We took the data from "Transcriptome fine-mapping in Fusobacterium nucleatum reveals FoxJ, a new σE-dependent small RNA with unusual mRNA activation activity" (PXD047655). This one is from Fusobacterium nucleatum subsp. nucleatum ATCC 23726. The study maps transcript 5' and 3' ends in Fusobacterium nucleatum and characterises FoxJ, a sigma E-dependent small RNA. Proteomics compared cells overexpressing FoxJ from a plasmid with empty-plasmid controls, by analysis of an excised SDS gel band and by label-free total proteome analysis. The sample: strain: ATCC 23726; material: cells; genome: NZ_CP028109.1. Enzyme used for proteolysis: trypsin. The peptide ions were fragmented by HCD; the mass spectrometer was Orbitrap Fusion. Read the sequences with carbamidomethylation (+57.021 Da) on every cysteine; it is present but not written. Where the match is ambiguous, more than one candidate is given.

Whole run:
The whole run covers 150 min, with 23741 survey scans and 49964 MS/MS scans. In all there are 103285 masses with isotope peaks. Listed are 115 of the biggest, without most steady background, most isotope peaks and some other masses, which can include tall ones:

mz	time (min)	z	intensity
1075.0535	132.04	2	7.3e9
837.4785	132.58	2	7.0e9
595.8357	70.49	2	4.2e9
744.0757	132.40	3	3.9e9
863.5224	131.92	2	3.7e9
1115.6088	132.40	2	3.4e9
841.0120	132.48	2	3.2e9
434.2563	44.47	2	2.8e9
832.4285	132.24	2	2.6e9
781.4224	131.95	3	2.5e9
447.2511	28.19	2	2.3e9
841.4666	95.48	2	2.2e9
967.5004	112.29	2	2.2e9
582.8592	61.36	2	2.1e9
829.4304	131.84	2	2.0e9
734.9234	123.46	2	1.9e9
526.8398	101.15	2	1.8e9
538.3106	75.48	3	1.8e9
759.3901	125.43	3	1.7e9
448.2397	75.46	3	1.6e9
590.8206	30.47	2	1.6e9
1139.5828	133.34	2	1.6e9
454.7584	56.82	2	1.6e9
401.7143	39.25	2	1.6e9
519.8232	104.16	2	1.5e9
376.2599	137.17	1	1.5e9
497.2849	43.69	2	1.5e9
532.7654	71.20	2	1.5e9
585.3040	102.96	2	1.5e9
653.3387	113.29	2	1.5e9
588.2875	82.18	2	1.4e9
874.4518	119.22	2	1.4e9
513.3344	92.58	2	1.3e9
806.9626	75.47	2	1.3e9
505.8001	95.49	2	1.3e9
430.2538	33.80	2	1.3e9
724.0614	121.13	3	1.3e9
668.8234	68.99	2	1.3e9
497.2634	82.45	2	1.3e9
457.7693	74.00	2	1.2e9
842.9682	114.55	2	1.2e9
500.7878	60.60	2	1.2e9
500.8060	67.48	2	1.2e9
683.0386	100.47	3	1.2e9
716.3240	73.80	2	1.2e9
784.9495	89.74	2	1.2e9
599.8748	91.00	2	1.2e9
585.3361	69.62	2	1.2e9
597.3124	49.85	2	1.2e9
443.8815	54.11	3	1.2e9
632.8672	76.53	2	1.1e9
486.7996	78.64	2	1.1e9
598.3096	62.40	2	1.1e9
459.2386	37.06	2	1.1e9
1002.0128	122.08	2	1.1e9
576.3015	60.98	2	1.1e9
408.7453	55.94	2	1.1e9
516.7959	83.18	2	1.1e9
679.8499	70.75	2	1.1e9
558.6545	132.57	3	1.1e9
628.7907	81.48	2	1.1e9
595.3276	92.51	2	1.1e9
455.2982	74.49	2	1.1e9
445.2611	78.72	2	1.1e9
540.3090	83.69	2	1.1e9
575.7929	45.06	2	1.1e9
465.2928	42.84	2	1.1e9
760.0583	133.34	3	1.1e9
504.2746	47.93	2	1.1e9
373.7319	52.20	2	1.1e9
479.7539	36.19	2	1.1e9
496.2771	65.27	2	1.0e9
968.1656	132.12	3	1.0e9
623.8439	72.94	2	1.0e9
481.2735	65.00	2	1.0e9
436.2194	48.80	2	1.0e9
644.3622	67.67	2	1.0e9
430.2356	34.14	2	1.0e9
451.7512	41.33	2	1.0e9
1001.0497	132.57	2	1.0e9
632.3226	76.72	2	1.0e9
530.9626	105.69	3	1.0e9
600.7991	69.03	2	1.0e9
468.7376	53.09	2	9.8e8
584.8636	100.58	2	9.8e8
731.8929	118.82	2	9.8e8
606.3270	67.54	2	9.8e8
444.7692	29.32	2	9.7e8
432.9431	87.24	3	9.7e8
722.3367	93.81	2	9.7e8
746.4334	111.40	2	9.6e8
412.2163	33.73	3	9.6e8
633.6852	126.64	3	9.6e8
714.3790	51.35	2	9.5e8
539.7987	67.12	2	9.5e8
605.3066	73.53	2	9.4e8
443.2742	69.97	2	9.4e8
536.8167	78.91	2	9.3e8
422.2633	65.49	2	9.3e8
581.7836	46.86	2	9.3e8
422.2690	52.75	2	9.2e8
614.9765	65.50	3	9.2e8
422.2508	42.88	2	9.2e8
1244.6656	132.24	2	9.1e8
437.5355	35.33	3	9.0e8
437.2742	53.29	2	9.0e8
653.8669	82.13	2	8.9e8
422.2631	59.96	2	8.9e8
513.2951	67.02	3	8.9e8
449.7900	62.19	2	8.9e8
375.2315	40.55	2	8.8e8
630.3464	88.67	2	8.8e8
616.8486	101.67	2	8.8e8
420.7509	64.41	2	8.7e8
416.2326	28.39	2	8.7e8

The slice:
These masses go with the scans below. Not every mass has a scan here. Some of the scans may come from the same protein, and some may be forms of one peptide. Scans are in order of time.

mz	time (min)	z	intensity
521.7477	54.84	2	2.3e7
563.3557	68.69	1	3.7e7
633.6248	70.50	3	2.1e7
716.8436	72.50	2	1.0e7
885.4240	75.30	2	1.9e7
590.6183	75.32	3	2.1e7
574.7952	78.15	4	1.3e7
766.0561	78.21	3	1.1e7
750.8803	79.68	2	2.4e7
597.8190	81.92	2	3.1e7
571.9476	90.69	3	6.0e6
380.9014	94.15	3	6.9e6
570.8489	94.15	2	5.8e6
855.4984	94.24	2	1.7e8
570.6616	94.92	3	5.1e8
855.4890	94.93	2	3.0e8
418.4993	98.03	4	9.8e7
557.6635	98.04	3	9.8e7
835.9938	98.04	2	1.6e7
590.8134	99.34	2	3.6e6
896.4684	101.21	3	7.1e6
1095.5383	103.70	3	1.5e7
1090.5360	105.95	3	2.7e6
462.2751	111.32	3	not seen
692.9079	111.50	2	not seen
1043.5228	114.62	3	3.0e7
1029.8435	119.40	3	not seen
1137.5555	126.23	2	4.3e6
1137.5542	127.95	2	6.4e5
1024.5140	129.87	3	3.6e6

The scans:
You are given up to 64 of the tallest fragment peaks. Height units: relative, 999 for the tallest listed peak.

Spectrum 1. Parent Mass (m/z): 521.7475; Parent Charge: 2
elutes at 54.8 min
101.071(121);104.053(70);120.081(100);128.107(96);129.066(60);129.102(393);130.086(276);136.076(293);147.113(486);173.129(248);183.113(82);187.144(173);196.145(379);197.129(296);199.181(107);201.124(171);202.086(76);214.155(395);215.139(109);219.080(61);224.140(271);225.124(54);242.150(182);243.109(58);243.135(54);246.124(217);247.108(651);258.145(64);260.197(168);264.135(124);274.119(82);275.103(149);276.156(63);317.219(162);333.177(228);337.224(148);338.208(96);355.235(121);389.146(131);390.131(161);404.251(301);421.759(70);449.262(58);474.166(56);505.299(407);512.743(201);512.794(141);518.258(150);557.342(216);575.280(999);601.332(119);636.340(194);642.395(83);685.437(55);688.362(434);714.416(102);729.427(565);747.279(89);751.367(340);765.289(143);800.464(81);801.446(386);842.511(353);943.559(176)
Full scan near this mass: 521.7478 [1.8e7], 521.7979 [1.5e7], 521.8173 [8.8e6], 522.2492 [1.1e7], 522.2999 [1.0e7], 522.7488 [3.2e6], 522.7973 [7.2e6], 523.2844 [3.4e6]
Peaks accounted for: y1 147.113, y2 260.197, y3 317.219, y4 404.251, y5 505.299, y6 636.340, y7 751.367, y1-H2O 129.102, y1-NH3 130.086, b2-H2O 274.119, b2-NH3 275.103, b3-H2O 389.146, b3-NH3 390.131, b7-H2O 765.289, a1 101.071, a2 264.135, precursor-H2O++ 512.743, internal-SGL 258.145, immonium M 104.053, immonium Y 136.076
Assignment: QYDMTSGLK, 50%; alternatively QYDMTSGIK, 50%
These differ only by I and L, which have the same mass.
Likely co-fragmented peptide: QLLIGGQGEK, 2+, precursor 521.80. Ions: b2 242.150, y2 276.156, y3 333.177, b3 355.235, y5 518.258, y6 575.280, y7 688.362, y8 801.446

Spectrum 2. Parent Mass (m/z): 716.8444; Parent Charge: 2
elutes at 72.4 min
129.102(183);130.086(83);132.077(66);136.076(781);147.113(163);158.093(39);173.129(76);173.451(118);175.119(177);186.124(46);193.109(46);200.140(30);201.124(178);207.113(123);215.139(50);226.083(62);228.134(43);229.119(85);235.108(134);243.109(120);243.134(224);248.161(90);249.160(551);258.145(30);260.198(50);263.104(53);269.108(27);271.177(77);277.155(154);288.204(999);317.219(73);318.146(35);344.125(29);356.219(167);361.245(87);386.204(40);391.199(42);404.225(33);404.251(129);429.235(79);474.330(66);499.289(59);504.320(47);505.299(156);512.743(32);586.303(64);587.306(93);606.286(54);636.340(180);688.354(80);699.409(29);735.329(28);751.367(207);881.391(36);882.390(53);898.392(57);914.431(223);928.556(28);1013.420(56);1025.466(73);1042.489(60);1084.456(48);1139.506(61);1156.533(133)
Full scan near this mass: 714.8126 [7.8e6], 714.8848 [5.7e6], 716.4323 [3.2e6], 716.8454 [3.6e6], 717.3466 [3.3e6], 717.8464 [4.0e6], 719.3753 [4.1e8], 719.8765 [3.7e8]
Peaks accounted for: y1 147.113, y2 260.198, y3 317.219, y4 404.251, y5 505.299, y6 636.340, y7 751.367, y8 914.431, y9 1042.489, y10 1156.533, b2 277.155, b3 391.199, y1-H2O 129.102, y1-NH3 130.086, y9-NH3 1025.466, y9-H2O++ 512.743, y10-NH3 1139.506, a2 249.160, internal-LN-CO 200.140, internal-LN 228.134, internal-NQ 243.109, internal-SGL 258.145, immonium Y 136.076
Assignment: YLNQYDMTSGLK, 99%

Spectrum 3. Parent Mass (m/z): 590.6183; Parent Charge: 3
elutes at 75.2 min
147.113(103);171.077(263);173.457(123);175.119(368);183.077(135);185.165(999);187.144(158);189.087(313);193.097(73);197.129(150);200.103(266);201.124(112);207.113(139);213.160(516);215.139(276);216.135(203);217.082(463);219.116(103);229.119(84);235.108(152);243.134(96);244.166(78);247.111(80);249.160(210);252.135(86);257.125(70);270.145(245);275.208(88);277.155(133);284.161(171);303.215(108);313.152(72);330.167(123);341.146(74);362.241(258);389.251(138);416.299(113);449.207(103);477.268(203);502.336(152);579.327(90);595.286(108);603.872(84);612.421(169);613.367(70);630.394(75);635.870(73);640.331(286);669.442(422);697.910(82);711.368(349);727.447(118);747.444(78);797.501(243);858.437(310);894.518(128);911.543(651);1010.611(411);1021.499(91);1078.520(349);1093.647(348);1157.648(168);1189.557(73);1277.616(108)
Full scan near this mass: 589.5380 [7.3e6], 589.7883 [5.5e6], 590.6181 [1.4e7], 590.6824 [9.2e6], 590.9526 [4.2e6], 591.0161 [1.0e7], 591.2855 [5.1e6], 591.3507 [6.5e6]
Peaks accounted for: y1 147.113, y2 275.208, y3 362.241, y4 477.268, y5 640.331, y6 711.368, y7 858.437, y8 1021.499, y9 1078.520, y11 1277.616, b2 217.082, b3 330.167, y10-NH3 1189.557, y10-NH3++ 595.286, a2 189.087, internal-AQG 257.125
Assignment: TDLYAQGYFAYDSKK, 99%
Likely co-fragmented peptide: LVVSTIM(+15.99)VNQGPVLKR, 3+, precursor 590.68. Ions: y1 175.119, b2 213.160, y2 303.215, y3 416.299, y5 612.421, y6 669.442, y7 797.501, y8 911.543, y9 1010.611, y10 1157.648

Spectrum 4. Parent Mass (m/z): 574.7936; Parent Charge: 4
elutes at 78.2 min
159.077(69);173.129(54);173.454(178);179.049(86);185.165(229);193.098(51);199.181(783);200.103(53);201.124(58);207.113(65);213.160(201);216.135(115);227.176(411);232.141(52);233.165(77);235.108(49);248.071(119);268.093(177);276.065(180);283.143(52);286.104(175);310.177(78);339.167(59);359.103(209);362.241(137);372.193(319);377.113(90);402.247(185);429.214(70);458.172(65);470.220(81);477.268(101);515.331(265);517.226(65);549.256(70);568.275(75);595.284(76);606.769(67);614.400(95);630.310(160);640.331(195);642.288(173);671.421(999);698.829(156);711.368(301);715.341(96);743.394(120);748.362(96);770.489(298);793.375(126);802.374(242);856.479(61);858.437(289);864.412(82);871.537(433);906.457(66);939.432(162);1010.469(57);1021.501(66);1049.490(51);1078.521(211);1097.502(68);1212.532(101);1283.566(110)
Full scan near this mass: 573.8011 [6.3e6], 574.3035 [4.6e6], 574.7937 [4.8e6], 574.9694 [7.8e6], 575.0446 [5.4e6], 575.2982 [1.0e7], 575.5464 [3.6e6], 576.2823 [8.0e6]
Compared with scan 3, the neutral mass is about 526.31 Da heavier. The peaks in common include scan 3's y3, y4, y5, y6, y7, y8 and y9. Moved by the same mass: scan 3's b2 to 743.394 (b7 here), b3 to 856.479 (b8 here).
Peaks accounted for: y3 362.241, y4 477.268, y5 640.331, y6 711.368, y7 858.437, y8 1021.501, y9 1078.521, b2 227.176, b7 743.394, b8 856.479, y10-NH3++ 595.284, y11-H2O++ 630.310, a2 199.181
Assignment: IIGDKTDLYAQGYFAYDSKK, 99%
Likely co-fragmented peptide: ILVLADSAHSFGSNYK, 3+, precursor 574.63. Ions: y2 310.177, y5 568.275, y6 715.341, y7 802.374, y8 939.432, y9 1010.469, y10 1097.502, y11 1212.532, y12 1283.566

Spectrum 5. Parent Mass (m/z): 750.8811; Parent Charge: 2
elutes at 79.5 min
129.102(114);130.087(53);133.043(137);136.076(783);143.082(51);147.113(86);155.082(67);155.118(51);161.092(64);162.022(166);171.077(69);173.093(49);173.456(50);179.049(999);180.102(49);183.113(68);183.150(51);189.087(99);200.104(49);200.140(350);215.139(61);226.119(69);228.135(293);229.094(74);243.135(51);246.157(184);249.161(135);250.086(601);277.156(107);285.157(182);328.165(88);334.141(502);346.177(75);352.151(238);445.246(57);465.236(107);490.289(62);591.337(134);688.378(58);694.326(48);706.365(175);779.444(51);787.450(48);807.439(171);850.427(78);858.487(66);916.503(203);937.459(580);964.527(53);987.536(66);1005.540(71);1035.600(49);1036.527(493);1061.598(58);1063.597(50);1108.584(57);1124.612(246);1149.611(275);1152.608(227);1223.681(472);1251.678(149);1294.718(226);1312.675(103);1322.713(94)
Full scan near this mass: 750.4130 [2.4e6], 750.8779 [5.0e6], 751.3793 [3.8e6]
Peaks accounted for: y1 179.049, y2 250.086, y6 694.326, y7 850.427, y8 937.459, y9 1036.527, y10 1149.611, y11 1312.675, b2 189.087, b3 352.151, b4 465.236, b7 807.439, b9 1005.540, b10 1152.608, b11 1251.678, b12 1322.713, b2-H2O 171.077, b3-H2O 334.141, b9-H2O 987.536, a2 161.092, a7 779.444, a10 1124.612, a11 1223.681, a12 1294.718, internal-YL-CO 249.161, internal-YL 277.156, internal-PTF-H2O 328.165, internal-PTF 346.177, internal-PTFV 445.246, immonium C(cam) 133.043, immonium Y 136.076
Assignment: STYLVSRPTFVAC, 99%

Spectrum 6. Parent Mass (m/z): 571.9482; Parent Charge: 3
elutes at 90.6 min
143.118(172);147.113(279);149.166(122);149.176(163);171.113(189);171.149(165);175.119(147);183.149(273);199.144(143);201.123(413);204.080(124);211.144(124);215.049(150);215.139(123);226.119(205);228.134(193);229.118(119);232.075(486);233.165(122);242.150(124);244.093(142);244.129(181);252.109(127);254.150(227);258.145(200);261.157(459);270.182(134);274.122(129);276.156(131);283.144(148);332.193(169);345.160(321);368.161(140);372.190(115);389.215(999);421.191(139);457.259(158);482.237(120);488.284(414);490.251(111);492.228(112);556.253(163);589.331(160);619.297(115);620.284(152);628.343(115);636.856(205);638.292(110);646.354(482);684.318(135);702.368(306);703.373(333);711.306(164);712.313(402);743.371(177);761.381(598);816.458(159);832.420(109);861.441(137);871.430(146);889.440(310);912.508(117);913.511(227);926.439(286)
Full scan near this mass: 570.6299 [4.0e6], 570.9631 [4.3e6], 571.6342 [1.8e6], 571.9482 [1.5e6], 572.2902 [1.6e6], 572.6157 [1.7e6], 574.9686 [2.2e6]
Peaks accounted for: y1 147.113, y2 261.157, y3 332.193, y4 389.215, y5 488.284, y6 589.331, y7 646.354, y8 761.381, y9 832.420, y10 889.440, b2 232.075, b3 345.160, b4 492.228, b6 712.313, y2-NH3 244.129, y4-NH3 372.190, y7-H2O 628.343, y8-H2O 743.371, y10-H2O 871.430, a2 204.080, a6 684.318, internal-GL-CO 143.118, internal-GL 171.113, internal-TV 201.123, internal-GLG 228.134, internal-LGA 242.150, internal-GAD 244.093, internal-GTV 258.145, internal-CL 274.122, internal-FYG 368.161, internal-CLF 421.191
Assignment: ACLFYGLGADGTVGANK, 99%
Likely co-fragmented peptide: GGHVDATVLGALEVDEK, 3+, precursor 570.63. Ions: b3 252.109, y2 276.156, y4 490.251, y5 619.297, b7 638.292

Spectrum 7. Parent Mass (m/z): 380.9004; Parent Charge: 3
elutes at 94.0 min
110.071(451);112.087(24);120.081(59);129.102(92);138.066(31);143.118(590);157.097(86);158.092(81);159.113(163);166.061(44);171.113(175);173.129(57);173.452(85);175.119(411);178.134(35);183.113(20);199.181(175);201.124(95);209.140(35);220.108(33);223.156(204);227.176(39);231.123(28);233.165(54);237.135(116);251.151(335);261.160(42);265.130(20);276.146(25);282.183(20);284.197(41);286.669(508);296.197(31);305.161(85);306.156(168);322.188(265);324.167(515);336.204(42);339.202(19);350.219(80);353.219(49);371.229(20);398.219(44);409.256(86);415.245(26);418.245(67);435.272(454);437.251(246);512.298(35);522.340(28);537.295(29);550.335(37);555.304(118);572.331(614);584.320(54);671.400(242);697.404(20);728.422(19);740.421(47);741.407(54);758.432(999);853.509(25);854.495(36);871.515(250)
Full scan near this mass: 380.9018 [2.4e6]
Peaks accounted for: y1 175.119, y2 322.188, y3 435.272, y4 572.331, y4++ 286.669, y5 671.400, y5++ 336.204, y6 758.432, y7 871.515, b2 157.097, y1-NH3 158.092, y2-NH3 305.161, y3-NH3 418.245, y4-NH3 555.304, y6-H2O 740.421, y6-NH3 741.407, y7-H2O 853.509, y7-NH3 854.495, a2 129.102, internal-GL-CO 143.118, internal-GL 171.113, internal-IS-CO 173.129, internal-IS-H2O 183.113, internal-LI-CO 199.181, internal-IS 201.124, internal-VH-CO 209.140, internal-HL-CO 223.156, internal-LI 227.176, internal-LF-CO 233.165, internal-VH 237.135, internal-HL 251.151, internal-LF 261.160, internal-GLI 284.197, internal-SVH-H2O 306.156, internal-SVH 324.167, internal-VHL 350.219, internal-GLIS 371.229, internal-HLF 398.219, internal-ISVH 437.251, immonium H 110.071, immonium R-NH3 112.087, immonium F 120.081
Assignment: VGLISVHLFR, 99%

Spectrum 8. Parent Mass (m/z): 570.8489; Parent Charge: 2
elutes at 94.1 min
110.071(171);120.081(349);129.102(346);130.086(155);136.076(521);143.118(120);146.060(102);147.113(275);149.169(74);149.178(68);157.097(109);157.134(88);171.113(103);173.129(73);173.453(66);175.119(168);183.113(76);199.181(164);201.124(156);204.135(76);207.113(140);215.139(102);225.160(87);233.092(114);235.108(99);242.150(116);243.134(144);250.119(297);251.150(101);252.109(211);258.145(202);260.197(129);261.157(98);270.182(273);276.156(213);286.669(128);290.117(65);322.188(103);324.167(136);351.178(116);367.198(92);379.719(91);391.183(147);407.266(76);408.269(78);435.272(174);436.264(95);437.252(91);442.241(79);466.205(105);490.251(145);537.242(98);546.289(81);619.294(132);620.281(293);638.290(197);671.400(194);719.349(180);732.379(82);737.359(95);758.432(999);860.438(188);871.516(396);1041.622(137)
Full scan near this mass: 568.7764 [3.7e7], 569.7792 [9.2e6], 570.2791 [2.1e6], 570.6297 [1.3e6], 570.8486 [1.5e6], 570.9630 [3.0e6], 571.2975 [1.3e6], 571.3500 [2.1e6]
Same neutral mass as scan 7, at another charge and at about the same time. Recurring here: scan 7's b2, y1, y2, y3, y5, y6 and y7.
Peaks accounted for: y1 175.119, y2 322.188, y3 435.272, y5 671.400, y6 758.432, y6++ 379.719, y7 871.516, y7++ 436.264, y9 1041.622, b2 157.097, b3 270.182, a2 129.102, internal-SVH 324.167, internal-ISVH 437.252, immonium H 110.071, immonium F 120.081
Assignment: VGLISVHLFR, 99%

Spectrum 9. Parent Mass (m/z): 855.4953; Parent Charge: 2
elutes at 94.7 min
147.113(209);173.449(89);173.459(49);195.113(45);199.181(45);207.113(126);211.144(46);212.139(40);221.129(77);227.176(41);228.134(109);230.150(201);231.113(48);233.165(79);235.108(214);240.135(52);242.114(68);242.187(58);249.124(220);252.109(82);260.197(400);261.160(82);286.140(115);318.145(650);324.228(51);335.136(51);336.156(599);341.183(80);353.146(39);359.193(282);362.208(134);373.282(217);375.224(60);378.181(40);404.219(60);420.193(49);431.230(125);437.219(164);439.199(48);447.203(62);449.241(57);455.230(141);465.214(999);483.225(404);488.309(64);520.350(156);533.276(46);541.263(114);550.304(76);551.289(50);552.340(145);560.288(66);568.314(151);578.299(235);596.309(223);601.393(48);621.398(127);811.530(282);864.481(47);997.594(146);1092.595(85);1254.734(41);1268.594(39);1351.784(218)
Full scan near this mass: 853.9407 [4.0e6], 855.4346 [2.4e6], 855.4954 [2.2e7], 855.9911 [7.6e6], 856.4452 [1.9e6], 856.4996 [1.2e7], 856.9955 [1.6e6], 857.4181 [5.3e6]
Peaks accounted for: y1 147.113, y2 260.197, y3 375.224, y4 488.309, y5 601.393, y7 811.530, y9 997.594, y12 1254.734, y13 1351.784, b2 230.150, b3 359.193, y2-H2O 242.187, b2-H2O 212.139, b3-H2O 341.183, internal-PGS 242.114, internal-PLL 324.228, internal-PGSLGE 541.263, internal-PLLLD 552.340
Assignment: TKEPGSLGEPLLLDIK, 90%

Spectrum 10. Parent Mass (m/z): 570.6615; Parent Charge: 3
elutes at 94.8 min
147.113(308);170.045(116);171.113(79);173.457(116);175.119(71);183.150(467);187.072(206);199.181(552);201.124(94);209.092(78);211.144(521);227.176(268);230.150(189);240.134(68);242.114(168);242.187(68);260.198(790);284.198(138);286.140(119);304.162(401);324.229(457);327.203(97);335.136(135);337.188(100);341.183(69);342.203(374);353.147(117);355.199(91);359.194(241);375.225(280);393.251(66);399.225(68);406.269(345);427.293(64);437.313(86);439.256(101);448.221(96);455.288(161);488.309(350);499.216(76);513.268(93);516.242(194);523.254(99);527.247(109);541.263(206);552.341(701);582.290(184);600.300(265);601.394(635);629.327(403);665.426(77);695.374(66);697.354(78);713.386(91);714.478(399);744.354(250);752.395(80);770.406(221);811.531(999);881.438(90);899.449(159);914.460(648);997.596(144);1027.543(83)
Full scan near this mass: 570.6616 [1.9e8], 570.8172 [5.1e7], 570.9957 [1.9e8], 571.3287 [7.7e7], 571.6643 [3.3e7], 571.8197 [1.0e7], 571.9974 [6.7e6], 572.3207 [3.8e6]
The same neutral mass as scan 9, in a different charge state and at about the same time. The peaks in common include that scan's b3, y1, y2, y3, y4, y5, y7 and y9.
Peaks accounted for: y1 147.113, y2 260.198, y3 375.225, y4 488.309, y5 601.394, y6 714.478, y7 811.531, y7++ 406.269, y9 997.596, b2 230.150, b3 359.194, b5 513.268, b6 600.300, b7 713.386, b8 770.406, b9 899.449, y2-H2O 242.187, b3-H2O 341.183, b6-H2O 582.290, b7-H2O 695.374, b8-H2O 752.395, b9-H2O 881.438, internal-LG 171.113, internal-PL-CO 183.150, internal-GE 187.072, internal-SL 201.124, internal-PL 211.144, internal-PGS 242.114, internal-PLL 324.229, internal-KEP-H2O 337.188, internal-LLD 342.203, internal-KEP 355.199, internal-PLLL 437.313, internal-LLLD 455.288, internal-PGSLGE 541.263, internal-PLLLD 552.341, internal-PLLLDI 665.426
Assignment: TKEPGSLGEPLLLDIK, 99%
Likely co-fragmented peptide: LLGLDLPDER, 2+, precursor 570.82. Ions: y1 175.119, b2 227.176, b3 284.198, y2 304.162, y4 516.242, y5 629.327, y6 744.354, y8 914.460, y9 1027.543

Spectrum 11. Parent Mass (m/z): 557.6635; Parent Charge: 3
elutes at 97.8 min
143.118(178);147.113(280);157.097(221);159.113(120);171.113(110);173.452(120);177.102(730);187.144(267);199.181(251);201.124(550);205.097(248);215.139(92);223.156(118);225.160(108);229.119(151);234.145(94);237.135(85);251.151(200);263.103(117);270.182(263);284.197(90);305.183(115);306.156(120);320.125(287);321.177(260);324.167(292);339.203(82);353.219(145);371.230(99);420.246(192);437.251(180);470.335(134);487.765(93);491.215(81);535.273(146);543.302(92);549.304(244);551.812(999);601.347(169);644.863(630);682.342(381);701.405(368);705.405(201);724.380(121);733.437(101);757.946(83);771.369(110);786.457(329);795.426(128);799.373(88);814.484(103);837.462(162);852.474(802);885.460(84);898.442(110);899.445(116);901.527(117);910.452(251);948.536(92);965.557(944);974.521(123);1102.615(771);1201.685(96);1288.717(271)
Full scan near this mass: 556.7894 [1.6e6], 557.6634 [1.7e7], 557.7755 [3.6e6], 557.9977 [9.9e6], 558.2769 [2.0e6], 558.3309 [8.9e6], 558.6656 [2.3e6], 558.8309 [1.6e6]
Against scan 8, this peptide measures about 530.29 Da heavier. The peaks in common include scan 8's b2 and b3. Shifted by that mass: that scan's y1 to 705.405 (y6 here), y2 to 852.474 (y7 here), y3 to 965.557 (y8 here), y5 to 1201.685 (y10 here), y6 to 1288.717 (y11 here).
Peaks accounted for: y1 147.113, y3 305.183, y5 549.304, y6 705.405, y7 852.474, y8 965.557, y9 1102.615, y9++ 551.812, y10 1201.685, y10++ 601.347, y11 1288.717, y11++ 644.863, y12++ 701.405, y13++ 757.946, y14++ 786.457, b2 157.097, b3 270.182, y2-NH3 201.124, y8-NH3 948.536, y9-NH3++ 543.302, internal-GL-CO 143.118, internal-GL 171.113, internal-HL-CO 223.156, internal-VH 237.135, internal-HL 251.151, internal-GLI 284.197, internal-SVH-H2O 306.156, internal-SVH 324.167, internal-GLIS 371.230, internal-ISVH 437.251
Assignment: VGLISVHLFRPFSAK, 99%

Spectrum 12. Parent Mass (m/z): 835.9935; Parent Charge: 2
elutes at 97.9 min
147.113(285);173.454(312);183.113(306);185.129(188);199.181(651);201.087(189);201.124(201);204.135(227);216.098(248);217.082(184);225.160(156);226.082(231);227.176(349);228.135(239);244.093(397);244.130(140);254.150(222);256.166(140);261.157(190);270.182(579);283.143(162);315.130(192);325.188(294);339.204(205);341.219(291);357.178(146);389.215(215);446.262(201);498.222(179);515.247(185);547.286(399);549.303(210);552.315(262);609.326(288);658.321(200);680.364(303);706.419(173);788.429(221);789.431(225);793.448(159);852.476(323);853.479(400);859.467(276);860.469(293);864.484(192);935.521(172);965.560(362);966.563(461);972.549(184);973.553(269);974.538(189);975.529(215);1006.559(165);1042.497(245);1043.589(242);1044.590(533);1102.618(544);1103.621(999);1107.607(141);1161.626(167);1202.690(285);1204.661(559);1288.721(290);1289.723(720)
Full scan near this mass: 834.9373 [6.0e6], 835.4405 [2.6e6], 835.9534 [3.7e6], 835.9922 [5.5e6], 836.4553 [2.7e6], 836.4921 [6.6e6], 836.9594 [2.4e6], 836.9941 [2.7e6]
The same neutral mass as scan 11, in a different charge state and at about the same time. The peaks in common include scan 11's b3, y1, y5, y7, y8, y9 and y11.
Peaks accounted for: y1 147.113, y5 549.303, y7 852.476, y8 965.560, y9 1102.618, y11 1288.721, b3 270.182, b7 706.419, y2-NH3 201.124
Assignment: VGLISVHLFRPFSAK, 99%
Likely co-fragmented peptide: ISAENIALALQGTGANK, 2+, precursor 835.96. Ions: y2 261.157, y4 389.215, b5 515.247, y6 547.286, y8 788.429, y9 859.467, y10 972.549, y11 1043.589

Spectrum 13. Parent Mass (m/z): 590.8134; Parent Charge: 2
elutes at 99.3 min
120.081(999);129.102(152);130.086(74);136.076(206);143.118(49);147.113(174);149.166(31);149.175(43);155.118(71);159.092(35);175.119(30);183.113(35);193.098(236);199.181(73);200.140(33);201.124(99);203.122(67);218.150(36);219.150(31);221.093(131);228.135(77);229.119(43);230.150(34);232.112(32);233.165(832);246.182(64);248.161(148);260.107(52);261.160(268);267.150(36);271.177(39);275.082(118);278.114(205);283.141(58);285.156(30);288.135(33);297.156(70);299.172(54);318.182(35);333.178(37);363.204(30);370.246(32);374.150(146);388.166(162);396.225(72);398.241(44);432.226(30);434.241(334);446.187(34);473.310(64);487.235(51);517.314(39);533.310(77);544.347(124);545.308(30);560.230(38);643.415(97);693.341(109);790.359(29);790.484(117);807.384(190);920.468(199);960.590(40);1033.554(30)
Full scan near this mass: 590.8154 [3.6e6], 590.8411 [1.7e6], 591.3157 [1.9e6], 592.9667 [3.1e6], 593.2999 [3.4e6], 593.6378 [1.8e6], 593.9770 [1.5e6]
Peaks accounted for: y1 147.113, y2 248.161, y3 434.241, y4 533.310, y5 693.341, y6 807.384, y7 920.468, y8 1033.554, b2 261.160, y1-H2O 129.102, y1-NH3 130.086, y2-H2O 230.150, y6-NH3 790.359, a2 233.165, internal-LN-CO 200.140, internal-LN 228.135, internal-CV-CO 232.112, internal-CV 260.107, internal-NC 275.082, internal-WT 288.135, internal-NCV 374.150, internal-LNC 388.166, internal-CVW 446.187, internal-LNCV 487.235, internal-NCVW 560.230, immonium F 120.081, immonium W 159.092
Assignment: FLLNCVWTK, 99%

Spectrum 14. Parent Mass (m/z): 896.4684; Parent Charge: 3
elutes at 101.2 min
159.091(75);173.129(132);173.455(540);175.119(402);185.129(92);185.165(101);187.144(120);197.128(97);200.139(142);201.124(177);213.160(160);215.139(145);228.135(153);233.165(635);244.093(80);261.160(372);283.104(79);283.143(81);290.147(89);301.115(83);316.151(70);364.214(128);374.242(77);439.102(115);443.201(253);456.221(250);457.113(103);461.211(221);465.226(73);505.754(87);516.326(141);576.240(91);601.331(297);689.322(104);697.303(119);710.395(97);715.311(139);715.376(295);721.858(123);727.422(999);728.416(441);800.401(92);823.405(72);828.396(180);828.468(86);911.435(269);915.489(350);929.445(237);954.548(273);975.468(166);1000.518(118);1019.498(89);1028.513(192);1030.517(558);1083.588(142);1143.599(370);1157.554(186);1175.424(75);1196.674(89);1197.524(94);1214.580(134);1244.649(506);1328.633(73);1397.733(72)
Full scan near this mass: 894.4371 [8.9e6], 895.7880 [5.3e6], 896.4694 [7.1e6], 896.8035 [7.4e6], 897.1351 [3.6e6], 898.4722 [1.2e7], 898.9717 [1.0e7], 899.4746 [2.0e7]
Peaks accounted for: y1 175.119, y4 516.326, y6 727.422, y6++ 364.214, y8 954.548, y9 1083.588, y10 1196.674, b2 261.160, b3 374.242, y6-NH3 710.395, a2 233.165, immonium W 159.091
Assignment: FLLNCVWTKEEALENIPNNVKR, 90%

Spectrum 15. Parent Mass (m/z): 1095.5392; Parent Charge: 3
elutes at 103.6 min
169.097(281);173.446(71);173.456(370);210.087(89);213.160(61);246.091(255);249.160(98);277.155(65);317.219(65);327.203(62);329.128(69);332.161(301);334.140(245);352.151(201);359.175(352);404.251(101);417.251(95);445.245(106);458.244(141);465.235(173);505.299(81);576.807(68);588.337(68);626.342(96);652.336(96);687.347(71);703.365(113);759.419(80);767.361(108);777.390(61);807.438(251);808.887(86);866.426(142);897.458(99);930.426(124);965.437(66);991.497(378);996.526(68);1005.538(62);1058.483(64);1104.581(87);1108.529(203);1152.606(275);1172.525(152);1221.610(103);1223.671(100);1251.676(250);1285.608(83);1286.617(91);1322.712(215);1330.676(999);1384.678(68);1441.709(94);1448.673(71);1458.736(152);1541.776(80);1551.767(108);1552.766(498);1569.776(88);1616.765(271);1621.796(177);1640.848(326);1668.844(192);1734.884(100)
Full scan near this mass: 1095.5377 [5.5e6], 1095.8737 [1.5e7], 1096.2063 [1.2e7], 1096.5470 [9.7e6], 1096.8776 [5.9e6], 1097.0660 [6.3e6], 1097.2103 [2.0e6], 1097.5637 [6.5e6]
Against scan 5, this peptide measures about 1783.85 Da heavier. Shared peaks include scan 5's b3, b4, b7, b9, b10, b11 and b12.
Peaks accounted for: y3 317.219, y4 404.251, y5 505.299, y6 652.336, y7 767.361, y8 930.426, y9 1058.483, y10 1172.525, y11 1285.608, y12 1448.673, y14 1616.765, y14++ 808.887, b3 352.151, b4 465.235, b7 807.438, b9 1005.538, b10 1152.606, b10++ 576.807, b11 1251.676, b11++ 626.342, b12 1322.712, b14 1569.776, b15 1668.844, y6-CH4SO 588.337, y7-CH4SO 703.365, y8-CH4SO 866.426, y10-CH4SO 1108.529, y11-CH4SO 1221.610, y12-CH4SO 1384.678, y14-CH4SO 1552.766, b3-H2O 334.140, b14-H2O 1551.767, b18-H2O++ 991.497, a14 1541.776, a15 1640.848, internal-PA 169.097, internal-LV 213.160, internal-YL-CO 249.160, internal-YL 277.155, internal-PAY 332.161, internal-PTFV 445.245, internal-PAYLNQ 687.347, y11 13C 1286.617
Assignment: STYLVSRPTFVACSVPAYLNQYDM(+15.99)TSGLK, 99%

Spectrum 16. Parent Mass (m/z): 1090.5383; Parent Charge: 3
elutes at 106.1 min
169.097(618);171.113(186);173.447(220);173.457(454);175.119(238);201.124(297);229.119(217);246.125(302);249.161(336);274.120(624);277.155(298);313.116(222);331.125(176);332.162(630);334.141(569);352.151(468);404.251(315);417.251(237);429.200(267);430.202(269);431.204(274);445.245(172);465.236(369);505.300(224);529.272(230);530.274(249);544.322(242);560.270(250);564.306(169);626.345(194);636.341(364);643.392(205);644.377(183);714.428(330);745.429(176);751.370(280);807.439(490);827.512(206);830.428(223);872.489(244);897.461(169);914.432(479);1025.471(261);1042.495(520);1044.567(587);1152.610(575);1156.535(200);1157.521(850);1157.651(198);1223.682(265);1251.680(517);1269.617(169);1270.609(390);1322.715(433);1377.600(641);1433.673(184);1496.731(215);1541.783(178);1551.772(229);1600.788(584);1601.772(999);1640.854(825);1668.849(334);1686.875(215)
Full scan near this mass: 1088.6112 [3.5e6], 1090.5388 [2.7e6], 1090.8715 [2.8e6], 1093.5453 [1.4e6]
Relative to scan 15, this peptide measures about 15.00 Da lighter. Shared peaks include scan 15's b7, b10, b11, b11++, b12, b15, y4 and y5. Shifted by that mass: scan 15's y10 to 1157.521, y11 to 1270.609, y12 to 1433.673, y14 to 1601.772.
Peaks accounted for: y4 404.251, y5 505.300, y6 636.341, y7 751.370, y8 914.432, y9 1042.495, y10 1157.521, y11 1270.609, y12 1433.673, y14 1601.772, b3 352.151, b4 465.236, b5 564.306, b7 807.439, b10 1152.610, b11 1251.680, b11++ 626.345, b12 1322.715, b15 1668.849, y9-NH3 1025.471, b3-H2O 334.141, b14-H2O 1551.772, a11 1223.682, a15 1640.854, internal-PA 169.097, internal-VA 171.113, internal-LN(+0.98)-CO 201.124, internal-LN(+0.98) 229.119, internal-YL-CO 249.161, internal-YL 277.155, internal-PAY 332.162, internal-PTFV 445.245, internal-PAYLN(+0.98) 560.270
Assignment: STYLVSRPTFVACSVPAYLN(+0.98)QYDMTSGLK, 85%; alternatively STYLVSRPTFVACSVPAYLNQYDMTSGLK selected as M+1, 10%
A deamidated peptide is hard to tell from a heavier isotope of the unmodified one.

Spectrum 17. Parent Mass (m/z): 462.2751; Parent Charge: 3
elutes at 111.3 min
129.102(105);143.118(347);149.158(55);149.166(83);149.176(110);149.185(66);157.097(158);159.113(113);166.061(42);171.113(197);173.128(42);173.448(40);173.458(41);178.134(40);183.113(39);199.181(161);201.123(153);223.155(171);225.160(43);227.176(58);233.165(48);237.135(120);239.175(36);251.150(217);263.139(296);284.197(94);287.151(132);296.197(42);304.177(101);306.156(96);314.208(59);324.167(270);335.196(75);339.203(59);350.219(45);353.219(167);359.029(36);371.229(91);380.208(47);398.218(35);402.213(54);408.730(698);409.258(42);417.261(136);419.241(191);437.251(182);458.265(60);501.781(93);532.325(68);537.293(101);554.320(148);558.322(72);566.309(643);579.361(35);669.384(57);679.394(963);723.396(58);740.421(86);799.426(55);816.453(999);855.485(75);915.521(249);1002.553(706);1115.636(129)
Relative to scan 8, the neutral mass is about 244.12 Da heavier. Recurring here: that scan's b2. Shifted by that mass: scan 8's y1 to 419.241 (y3 here), y2 to 566.309 (y4 here), y3 to 679.394 (y5 here), y5 to 915.521 (y7 here), y6 to 1002.553 (y8 here).
Peaks accounted for: y2 263.139, y3 419.241, y4 566.309, y5 679.394, y6 816.453, y6++ 408.730, y7 915.521, y7++ 458.265, y8 1002.553, y8++ 501.781, y9 1115.636, y9++ 558.322, b2 157.097, y3-NH3 402.213, y6-NH3 799.426, a2 129.102, internal-GL-CO 143.118, internal-GL 171.113, internal-IS-CO 173.128, internal-IS-H2O 183.113, internal-LI-CO 199.181, internal-IS 201.123, internal-HL-CO 223.155, internal-LI 227.176, internal-VH 237.135, internal-HL 251.150, internal-GLI 284.197, internal-LIS-H2O 296.197, internal-FR 304.177, internal-SVH-H2O 306.156, internal-LIS 314.208, internal-SVH 324.167, internal-VHL 350.219, internal-GLIS 371.229, internal-HLF 398.218, internal-LFR 417.261, internal-ISVH 437.251, internal-HLFR 554.320
Assignment: VGLISVHLFRPF, 99%

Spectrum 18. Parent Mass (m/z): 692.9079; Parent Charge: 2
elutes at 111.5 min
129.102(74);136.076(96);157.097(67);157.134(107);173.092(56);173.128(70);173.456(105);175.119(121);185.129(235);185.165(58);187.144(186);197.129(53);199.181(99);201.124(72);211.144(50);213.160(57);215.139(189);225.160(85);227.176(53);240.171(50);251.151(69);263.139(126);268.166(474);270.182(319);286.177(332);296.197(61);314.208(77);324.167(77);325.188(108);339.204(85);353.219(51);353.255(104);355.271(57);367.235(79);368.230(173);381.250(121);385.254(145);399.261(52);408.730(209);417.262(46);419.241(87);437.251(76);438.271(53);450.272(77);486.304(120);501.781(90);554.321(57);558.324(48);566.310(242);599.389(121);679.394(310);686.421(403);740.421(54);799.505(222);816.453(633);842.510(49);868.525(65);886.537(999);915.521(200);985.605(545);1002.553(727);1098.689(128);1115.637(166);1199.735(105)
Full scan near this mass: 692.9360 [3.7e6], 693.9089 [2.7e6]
The same neutral mass as scan 17, in a different charge state and at about the same time. Recurring here: scan 17's y5, y6, y6++, y7, y8, y8++, y9 and y9++.
Peaks accounted for: y2 263.139, y3 419.241, y4 566.310, y5 679.394, y6 816.453, y6++ 408.730, y7 915.521, y8 1002.553, y8++ 501.781, y9 1115.637, y9++ 558.324, b2 157.097, b3 270.182, a2 129.102, internal-LIS-H2O 296.197, internal-LIS 314.208, internal-SVH 324.167, internal-LFR 417.262, internal-ISVH 437.251, internal-HLFR 554.321
Assignment: VGLISVHLFRPF, 99%

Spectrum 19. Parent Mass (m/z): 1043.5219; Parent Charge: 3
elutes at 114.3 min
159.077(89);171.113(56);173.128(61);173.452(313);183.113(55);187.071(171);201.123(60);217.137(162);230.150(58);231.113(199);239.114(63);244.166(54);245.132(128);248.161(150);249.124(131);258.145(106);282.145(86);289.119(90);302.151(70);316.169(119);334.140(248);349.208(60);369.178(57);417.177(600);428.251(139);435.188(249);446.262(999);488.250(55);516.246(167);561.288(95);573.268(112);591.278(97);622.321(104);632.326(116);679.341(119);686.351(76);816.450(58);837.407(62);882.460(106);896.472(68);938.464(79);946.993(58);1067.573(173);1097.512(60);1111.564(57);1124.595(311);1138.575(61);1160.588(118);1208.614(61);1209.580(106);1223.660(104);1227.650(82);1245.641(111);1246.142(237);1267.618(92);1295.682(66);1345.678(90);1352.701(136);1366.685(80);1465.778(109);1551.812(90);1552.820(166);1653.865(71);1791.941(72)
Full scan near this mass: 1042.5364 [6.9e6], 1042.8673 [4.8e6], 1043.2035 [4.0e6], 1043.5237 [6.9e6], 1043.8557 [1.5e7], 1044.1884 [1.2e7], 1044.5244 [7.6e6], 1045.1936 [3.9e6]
Peaks accounted for: -
Assignment: unassigned

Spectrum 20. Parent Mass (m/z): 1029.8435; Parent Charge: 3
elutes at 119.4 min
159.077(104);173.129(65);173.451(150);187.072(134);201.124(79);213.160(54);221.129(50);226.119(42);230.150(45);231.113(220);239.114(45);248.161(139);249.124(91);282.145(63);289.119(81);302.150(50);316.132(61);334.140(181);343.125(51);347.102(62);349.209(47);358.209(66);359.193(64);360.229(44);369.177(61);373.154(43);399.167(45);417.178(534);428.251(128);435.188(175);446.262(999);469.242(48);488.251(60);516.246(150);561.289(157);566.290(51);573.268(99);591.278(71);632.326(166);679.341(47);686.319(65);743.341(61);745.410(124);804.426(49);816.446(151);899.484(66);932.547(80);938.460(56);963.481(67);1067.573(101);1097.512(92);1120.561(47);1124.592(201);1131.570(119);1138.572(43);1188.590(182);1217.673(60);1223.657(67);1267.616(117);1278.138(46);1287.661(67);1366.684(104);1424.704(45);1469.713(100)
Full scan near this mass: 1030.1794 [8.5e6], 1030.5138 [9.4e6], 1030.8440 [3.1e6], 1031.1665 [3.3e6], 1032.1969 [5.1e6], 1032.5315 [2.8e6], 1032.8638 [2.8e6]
Peaks accounted for: y2 248.161, y3 349.209, y4 446.262, y5 561.289, y6 632.326, y7 745.410, y8 816.446, y9 963.481, y11 1131.570, y11++ 566.290, y12 1188.590, y13 1287.661, b2 187.072, b3 334.140, b4 435.188, b6 591.278, y2-H2O 230.150, y4-H2O 428.251, y9-CH4SO 899.484, y11-CH4SO 1067.573, y12-CH4SO 1124.592, y13-CH4SO 1223.657, b3-H2O 316.132, b4-H2O 417.178, b5-H2O 516.246, b6-H2O 573.268, a2 159.077, internal-TV-CO 173.129, internal-TV 201.124, internal-IV 213.160, internal-FT-CO 221.129, internal-GPA 226.119, internal-FT-H2O 231.113, internal-TH 239.114, internal-FT 249.124, internal-GPAM(+15.99) 373.154
Assignment: DAFTVGIVDDVTHTSLEVGPAM(+15.99)ALADPTTK, 99%

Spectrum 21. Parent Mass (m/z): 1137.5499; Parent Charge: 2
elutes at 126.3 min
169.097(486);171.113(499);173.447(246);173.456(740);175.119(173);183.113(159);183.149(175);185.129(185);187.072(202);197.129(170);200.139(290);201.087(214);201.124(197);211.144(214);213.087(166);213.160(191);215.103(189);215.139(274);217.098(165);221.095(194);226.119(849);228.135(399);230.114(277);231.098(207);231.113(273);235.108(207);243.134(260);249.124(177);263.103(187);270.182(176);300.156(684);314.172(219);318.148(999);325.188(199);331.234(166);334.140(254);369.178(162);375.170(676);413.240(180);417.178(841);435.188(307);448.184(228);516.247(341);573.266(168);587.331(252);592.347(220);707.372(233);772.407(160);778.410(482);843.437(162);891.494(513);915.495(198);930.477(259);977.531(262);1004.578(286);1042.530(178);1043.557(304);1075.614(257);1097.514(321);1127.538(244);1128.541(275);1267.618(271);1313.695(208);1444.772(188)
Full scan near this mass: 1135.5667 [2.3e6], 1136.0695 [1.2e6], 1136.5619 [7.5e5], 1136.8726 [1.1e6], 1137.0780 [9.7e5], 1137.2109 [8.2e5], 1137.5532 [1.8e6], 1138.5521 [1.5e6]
Relative to scan 20, this peptide measures about 813.42 Da lighter. Recurring here: that scan's b2, b3 and b4. Shifted by that mass: scan 20's y11 to 318.148 (y3 here), y12 to 375.170 (y4 here).
Peaks accounted for: y2 221.095, y3 318.148, y4 375.170, b2 187.072, b3 334.140, b4 435.188, b4-H2O 417.178, b5-H2O 516.247, b6-H2O 573.266, precursor-H2O++ 1128.541, internal-GPA 226.119, internal-VGI 270.182, internal-VGPA 325.188
Assignment: DAFTVGIVDDVTHTSLEVGPAM, 90%

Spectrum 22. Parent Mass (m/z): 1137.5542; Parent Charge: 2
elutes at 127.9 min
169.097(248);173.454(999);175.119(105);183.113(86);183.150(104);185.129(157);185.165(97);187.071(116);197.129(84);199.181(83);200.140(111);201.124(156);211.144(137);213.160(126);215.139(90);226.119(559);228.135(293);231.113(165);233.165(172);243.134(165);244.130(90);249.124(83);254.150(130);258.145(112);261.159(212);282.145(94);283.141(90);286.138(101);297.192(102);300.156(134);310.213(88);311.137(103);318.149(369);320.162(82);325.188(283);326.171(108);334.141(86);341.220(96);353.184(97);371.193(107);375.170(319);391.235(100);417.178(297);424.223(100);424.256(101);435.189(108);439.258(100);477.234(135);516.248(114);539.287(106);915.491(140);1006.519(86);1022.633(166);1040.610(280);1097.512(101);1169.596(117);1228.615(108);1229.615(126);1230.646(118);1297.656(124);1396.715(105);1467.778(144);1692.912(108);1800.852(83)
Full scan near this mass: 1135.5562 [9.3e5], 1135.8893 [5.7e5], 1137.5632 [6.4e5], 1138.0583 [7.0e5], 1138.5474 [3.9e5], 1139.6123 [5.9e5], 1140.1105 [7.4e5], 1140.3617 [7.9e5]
The same precursor as scan 21, but 2 min later. Recurring here: scan 21's b2, b3, b4, y3 and y4.
Peaks accounted for: y3 318.149, y4 375.170, b2 187.071, b3 334.141, b4 435.189, b17 1800.852, b4-H2O 417.178, b5-H2O 516.248
Assignment: DAFTVGIVDDVTHTSLEVGPAM, 90%

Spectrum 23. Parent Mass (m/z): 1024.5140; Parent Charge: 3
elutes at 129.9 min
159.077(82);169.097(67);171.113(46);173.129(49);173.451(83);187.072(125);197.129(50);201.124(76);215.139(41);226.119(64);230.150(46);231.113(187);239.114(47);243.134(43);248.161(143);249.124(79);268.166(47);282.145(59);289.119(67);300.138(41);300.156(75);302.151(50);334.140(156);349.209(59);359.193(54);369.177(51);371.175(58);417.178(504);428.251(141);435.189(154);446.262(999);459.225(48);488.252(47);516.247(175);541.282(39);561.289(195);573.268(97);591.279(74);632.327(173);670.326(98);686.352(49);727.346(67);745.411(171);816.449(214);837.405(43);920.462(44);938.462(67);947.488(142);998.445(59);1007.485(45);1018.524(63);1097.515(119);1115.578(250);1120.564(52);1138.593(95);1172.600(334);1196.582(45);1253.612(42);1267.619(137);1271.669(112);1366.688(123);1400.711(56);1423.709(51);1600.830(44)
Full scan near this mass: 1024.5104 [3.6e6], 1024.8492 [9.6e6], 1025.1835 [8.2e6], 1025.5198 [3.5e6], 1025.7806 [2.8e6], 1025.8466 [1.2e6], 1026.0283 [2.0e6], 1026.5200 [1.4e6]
Compared with scan 20, this peptide measures about 15.99 Da lighter. Recurring here: scan 20's b6, y2, y3, y4, y5, y6, y7 and y8. Moved by the same mass: that scan's y9 to 947.488, y11 to 1115.578, y12 to 1172.600, y13 to 1271.669.
Peaks accounted for: y2 248.161, y3 349.209, y4 446.262, y5 561.289, y6 632.327, y7 745.411, y8 816.449, y9 947.488, y10 1018.524, y11 1115.578, y12 1172.600, y13 1271.669, y14 1400.711, y16 1600.830, b2 187.072, b3 334.140, b4 435.189, b6 591.279, y2-H2O 230.150, y4-H2O 428.251, b4-H2O 417.178, b5-H2O 516.247, b6-H2O 573.268, b7-H2O 686.352, b14-H2O++ 727.346, a2 159.077, internal-PA 169.097, internal-GI 171.113, internal-TV-CO 173.129, internal-TV 201.124, internal-LE-CO 215.139, internal-GPA 226.119, internal-FT-H2O 231.113, internal-TH 239.114, internal-LE 243.134, internal-FT 249.124, internal-PAM 300.138, internal-LAD 300.156, internal-PAMA 371.175
Assignment: DAFTVGIVDDVTHTSLEVGPAMALADPTTK, 99%

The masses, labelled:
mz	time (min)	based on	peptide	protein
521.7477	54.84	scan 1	QYDMTSGLK (I or L uncertain)	nifJ
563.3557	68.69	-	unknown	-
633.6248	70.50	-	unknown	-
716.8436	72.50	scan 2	YLNQYDMTSGLK	nifJ
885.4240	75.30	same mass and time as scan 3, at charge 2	TDLYAQGYFAYDSKK	nifJ
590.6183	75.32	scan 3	TDLYAQGYFAYDSKK	nifJ
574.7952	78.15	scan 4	IIGDKTDLYAQGYFAYDSKK	nifJ
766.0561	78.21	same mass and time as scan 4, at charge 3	IIGDKTDLYAQGYFAYDSKK	nifJ
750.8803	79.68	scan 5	STYLVSRPTFVAC	nifJ
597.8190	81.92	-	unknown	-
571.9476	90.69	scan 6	ACLFYGLGADGTVGANK	nifJ
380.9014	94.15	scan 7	VGLISVHLFR	nifJ
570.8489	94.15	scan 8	VGLISVHLFR	nifJ
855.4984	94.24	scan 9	TKEPGSLGEPLLLDIK	nifJ
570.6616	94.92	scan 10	TKEPGSLGEPLLLDIK	nifJ
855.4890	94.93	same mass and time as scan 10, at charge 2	TKEPGSLGEPLLLDIK	nifJ
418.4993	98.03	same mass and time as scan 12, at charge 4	VGLISVHLFRPFSAK	nifJ
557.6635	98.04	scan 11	VGLISVHLFRPFSAK	nifJ
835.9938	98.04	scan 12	VGLISVHLFRPFSAK	nifJ
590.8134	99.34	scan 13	FLLNCVWTK	nifJ
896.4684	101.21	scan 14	FLLNCVWTKEEALENIPNNVKR	nifJ
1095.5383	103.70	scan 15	STYLVSRPTFVACSVPAYLNQYDM(+15.99)TSGLK	nifJ
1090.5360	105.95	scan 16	STYLVSRPTFVACSVPAYLN(+0.98)QYDMTSGLK	nifJ
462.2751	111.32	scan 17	VGLISVHLFRPF	nifJ
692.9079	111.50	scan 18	VGLISVHLFRPF	nifJ
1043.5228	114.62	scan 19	unknown	-
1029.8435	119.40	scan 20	DAFTVGIVDDVTHTSLEVGPAM(+15.99)ALADPTTK	nifJ
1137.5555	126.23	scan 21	DAFTVGIVDDVTHTSLEVGPAM	nifJ
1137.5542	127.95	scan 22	DAFTVGIVDDVTHTSLEVGPAM	nifJ
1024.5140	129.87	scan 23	DAFTVGIVDDVTHTSLEVGPAMALADPTTK	nifJ

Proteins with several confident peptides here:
- Scans 1, 2, 3, 4, 5, 6, 7, 8, 9, 10, 11, 12, 13, 14, 15, 16, 17, 18, 20, 21, 22 and 23: 15 peptides of Pyruvate synthase (nifJ, D5RD18). These scans cover residues 297-311, 330-345, 388-434, 439-458, 476-504 and 509-530 of its 1188 residues.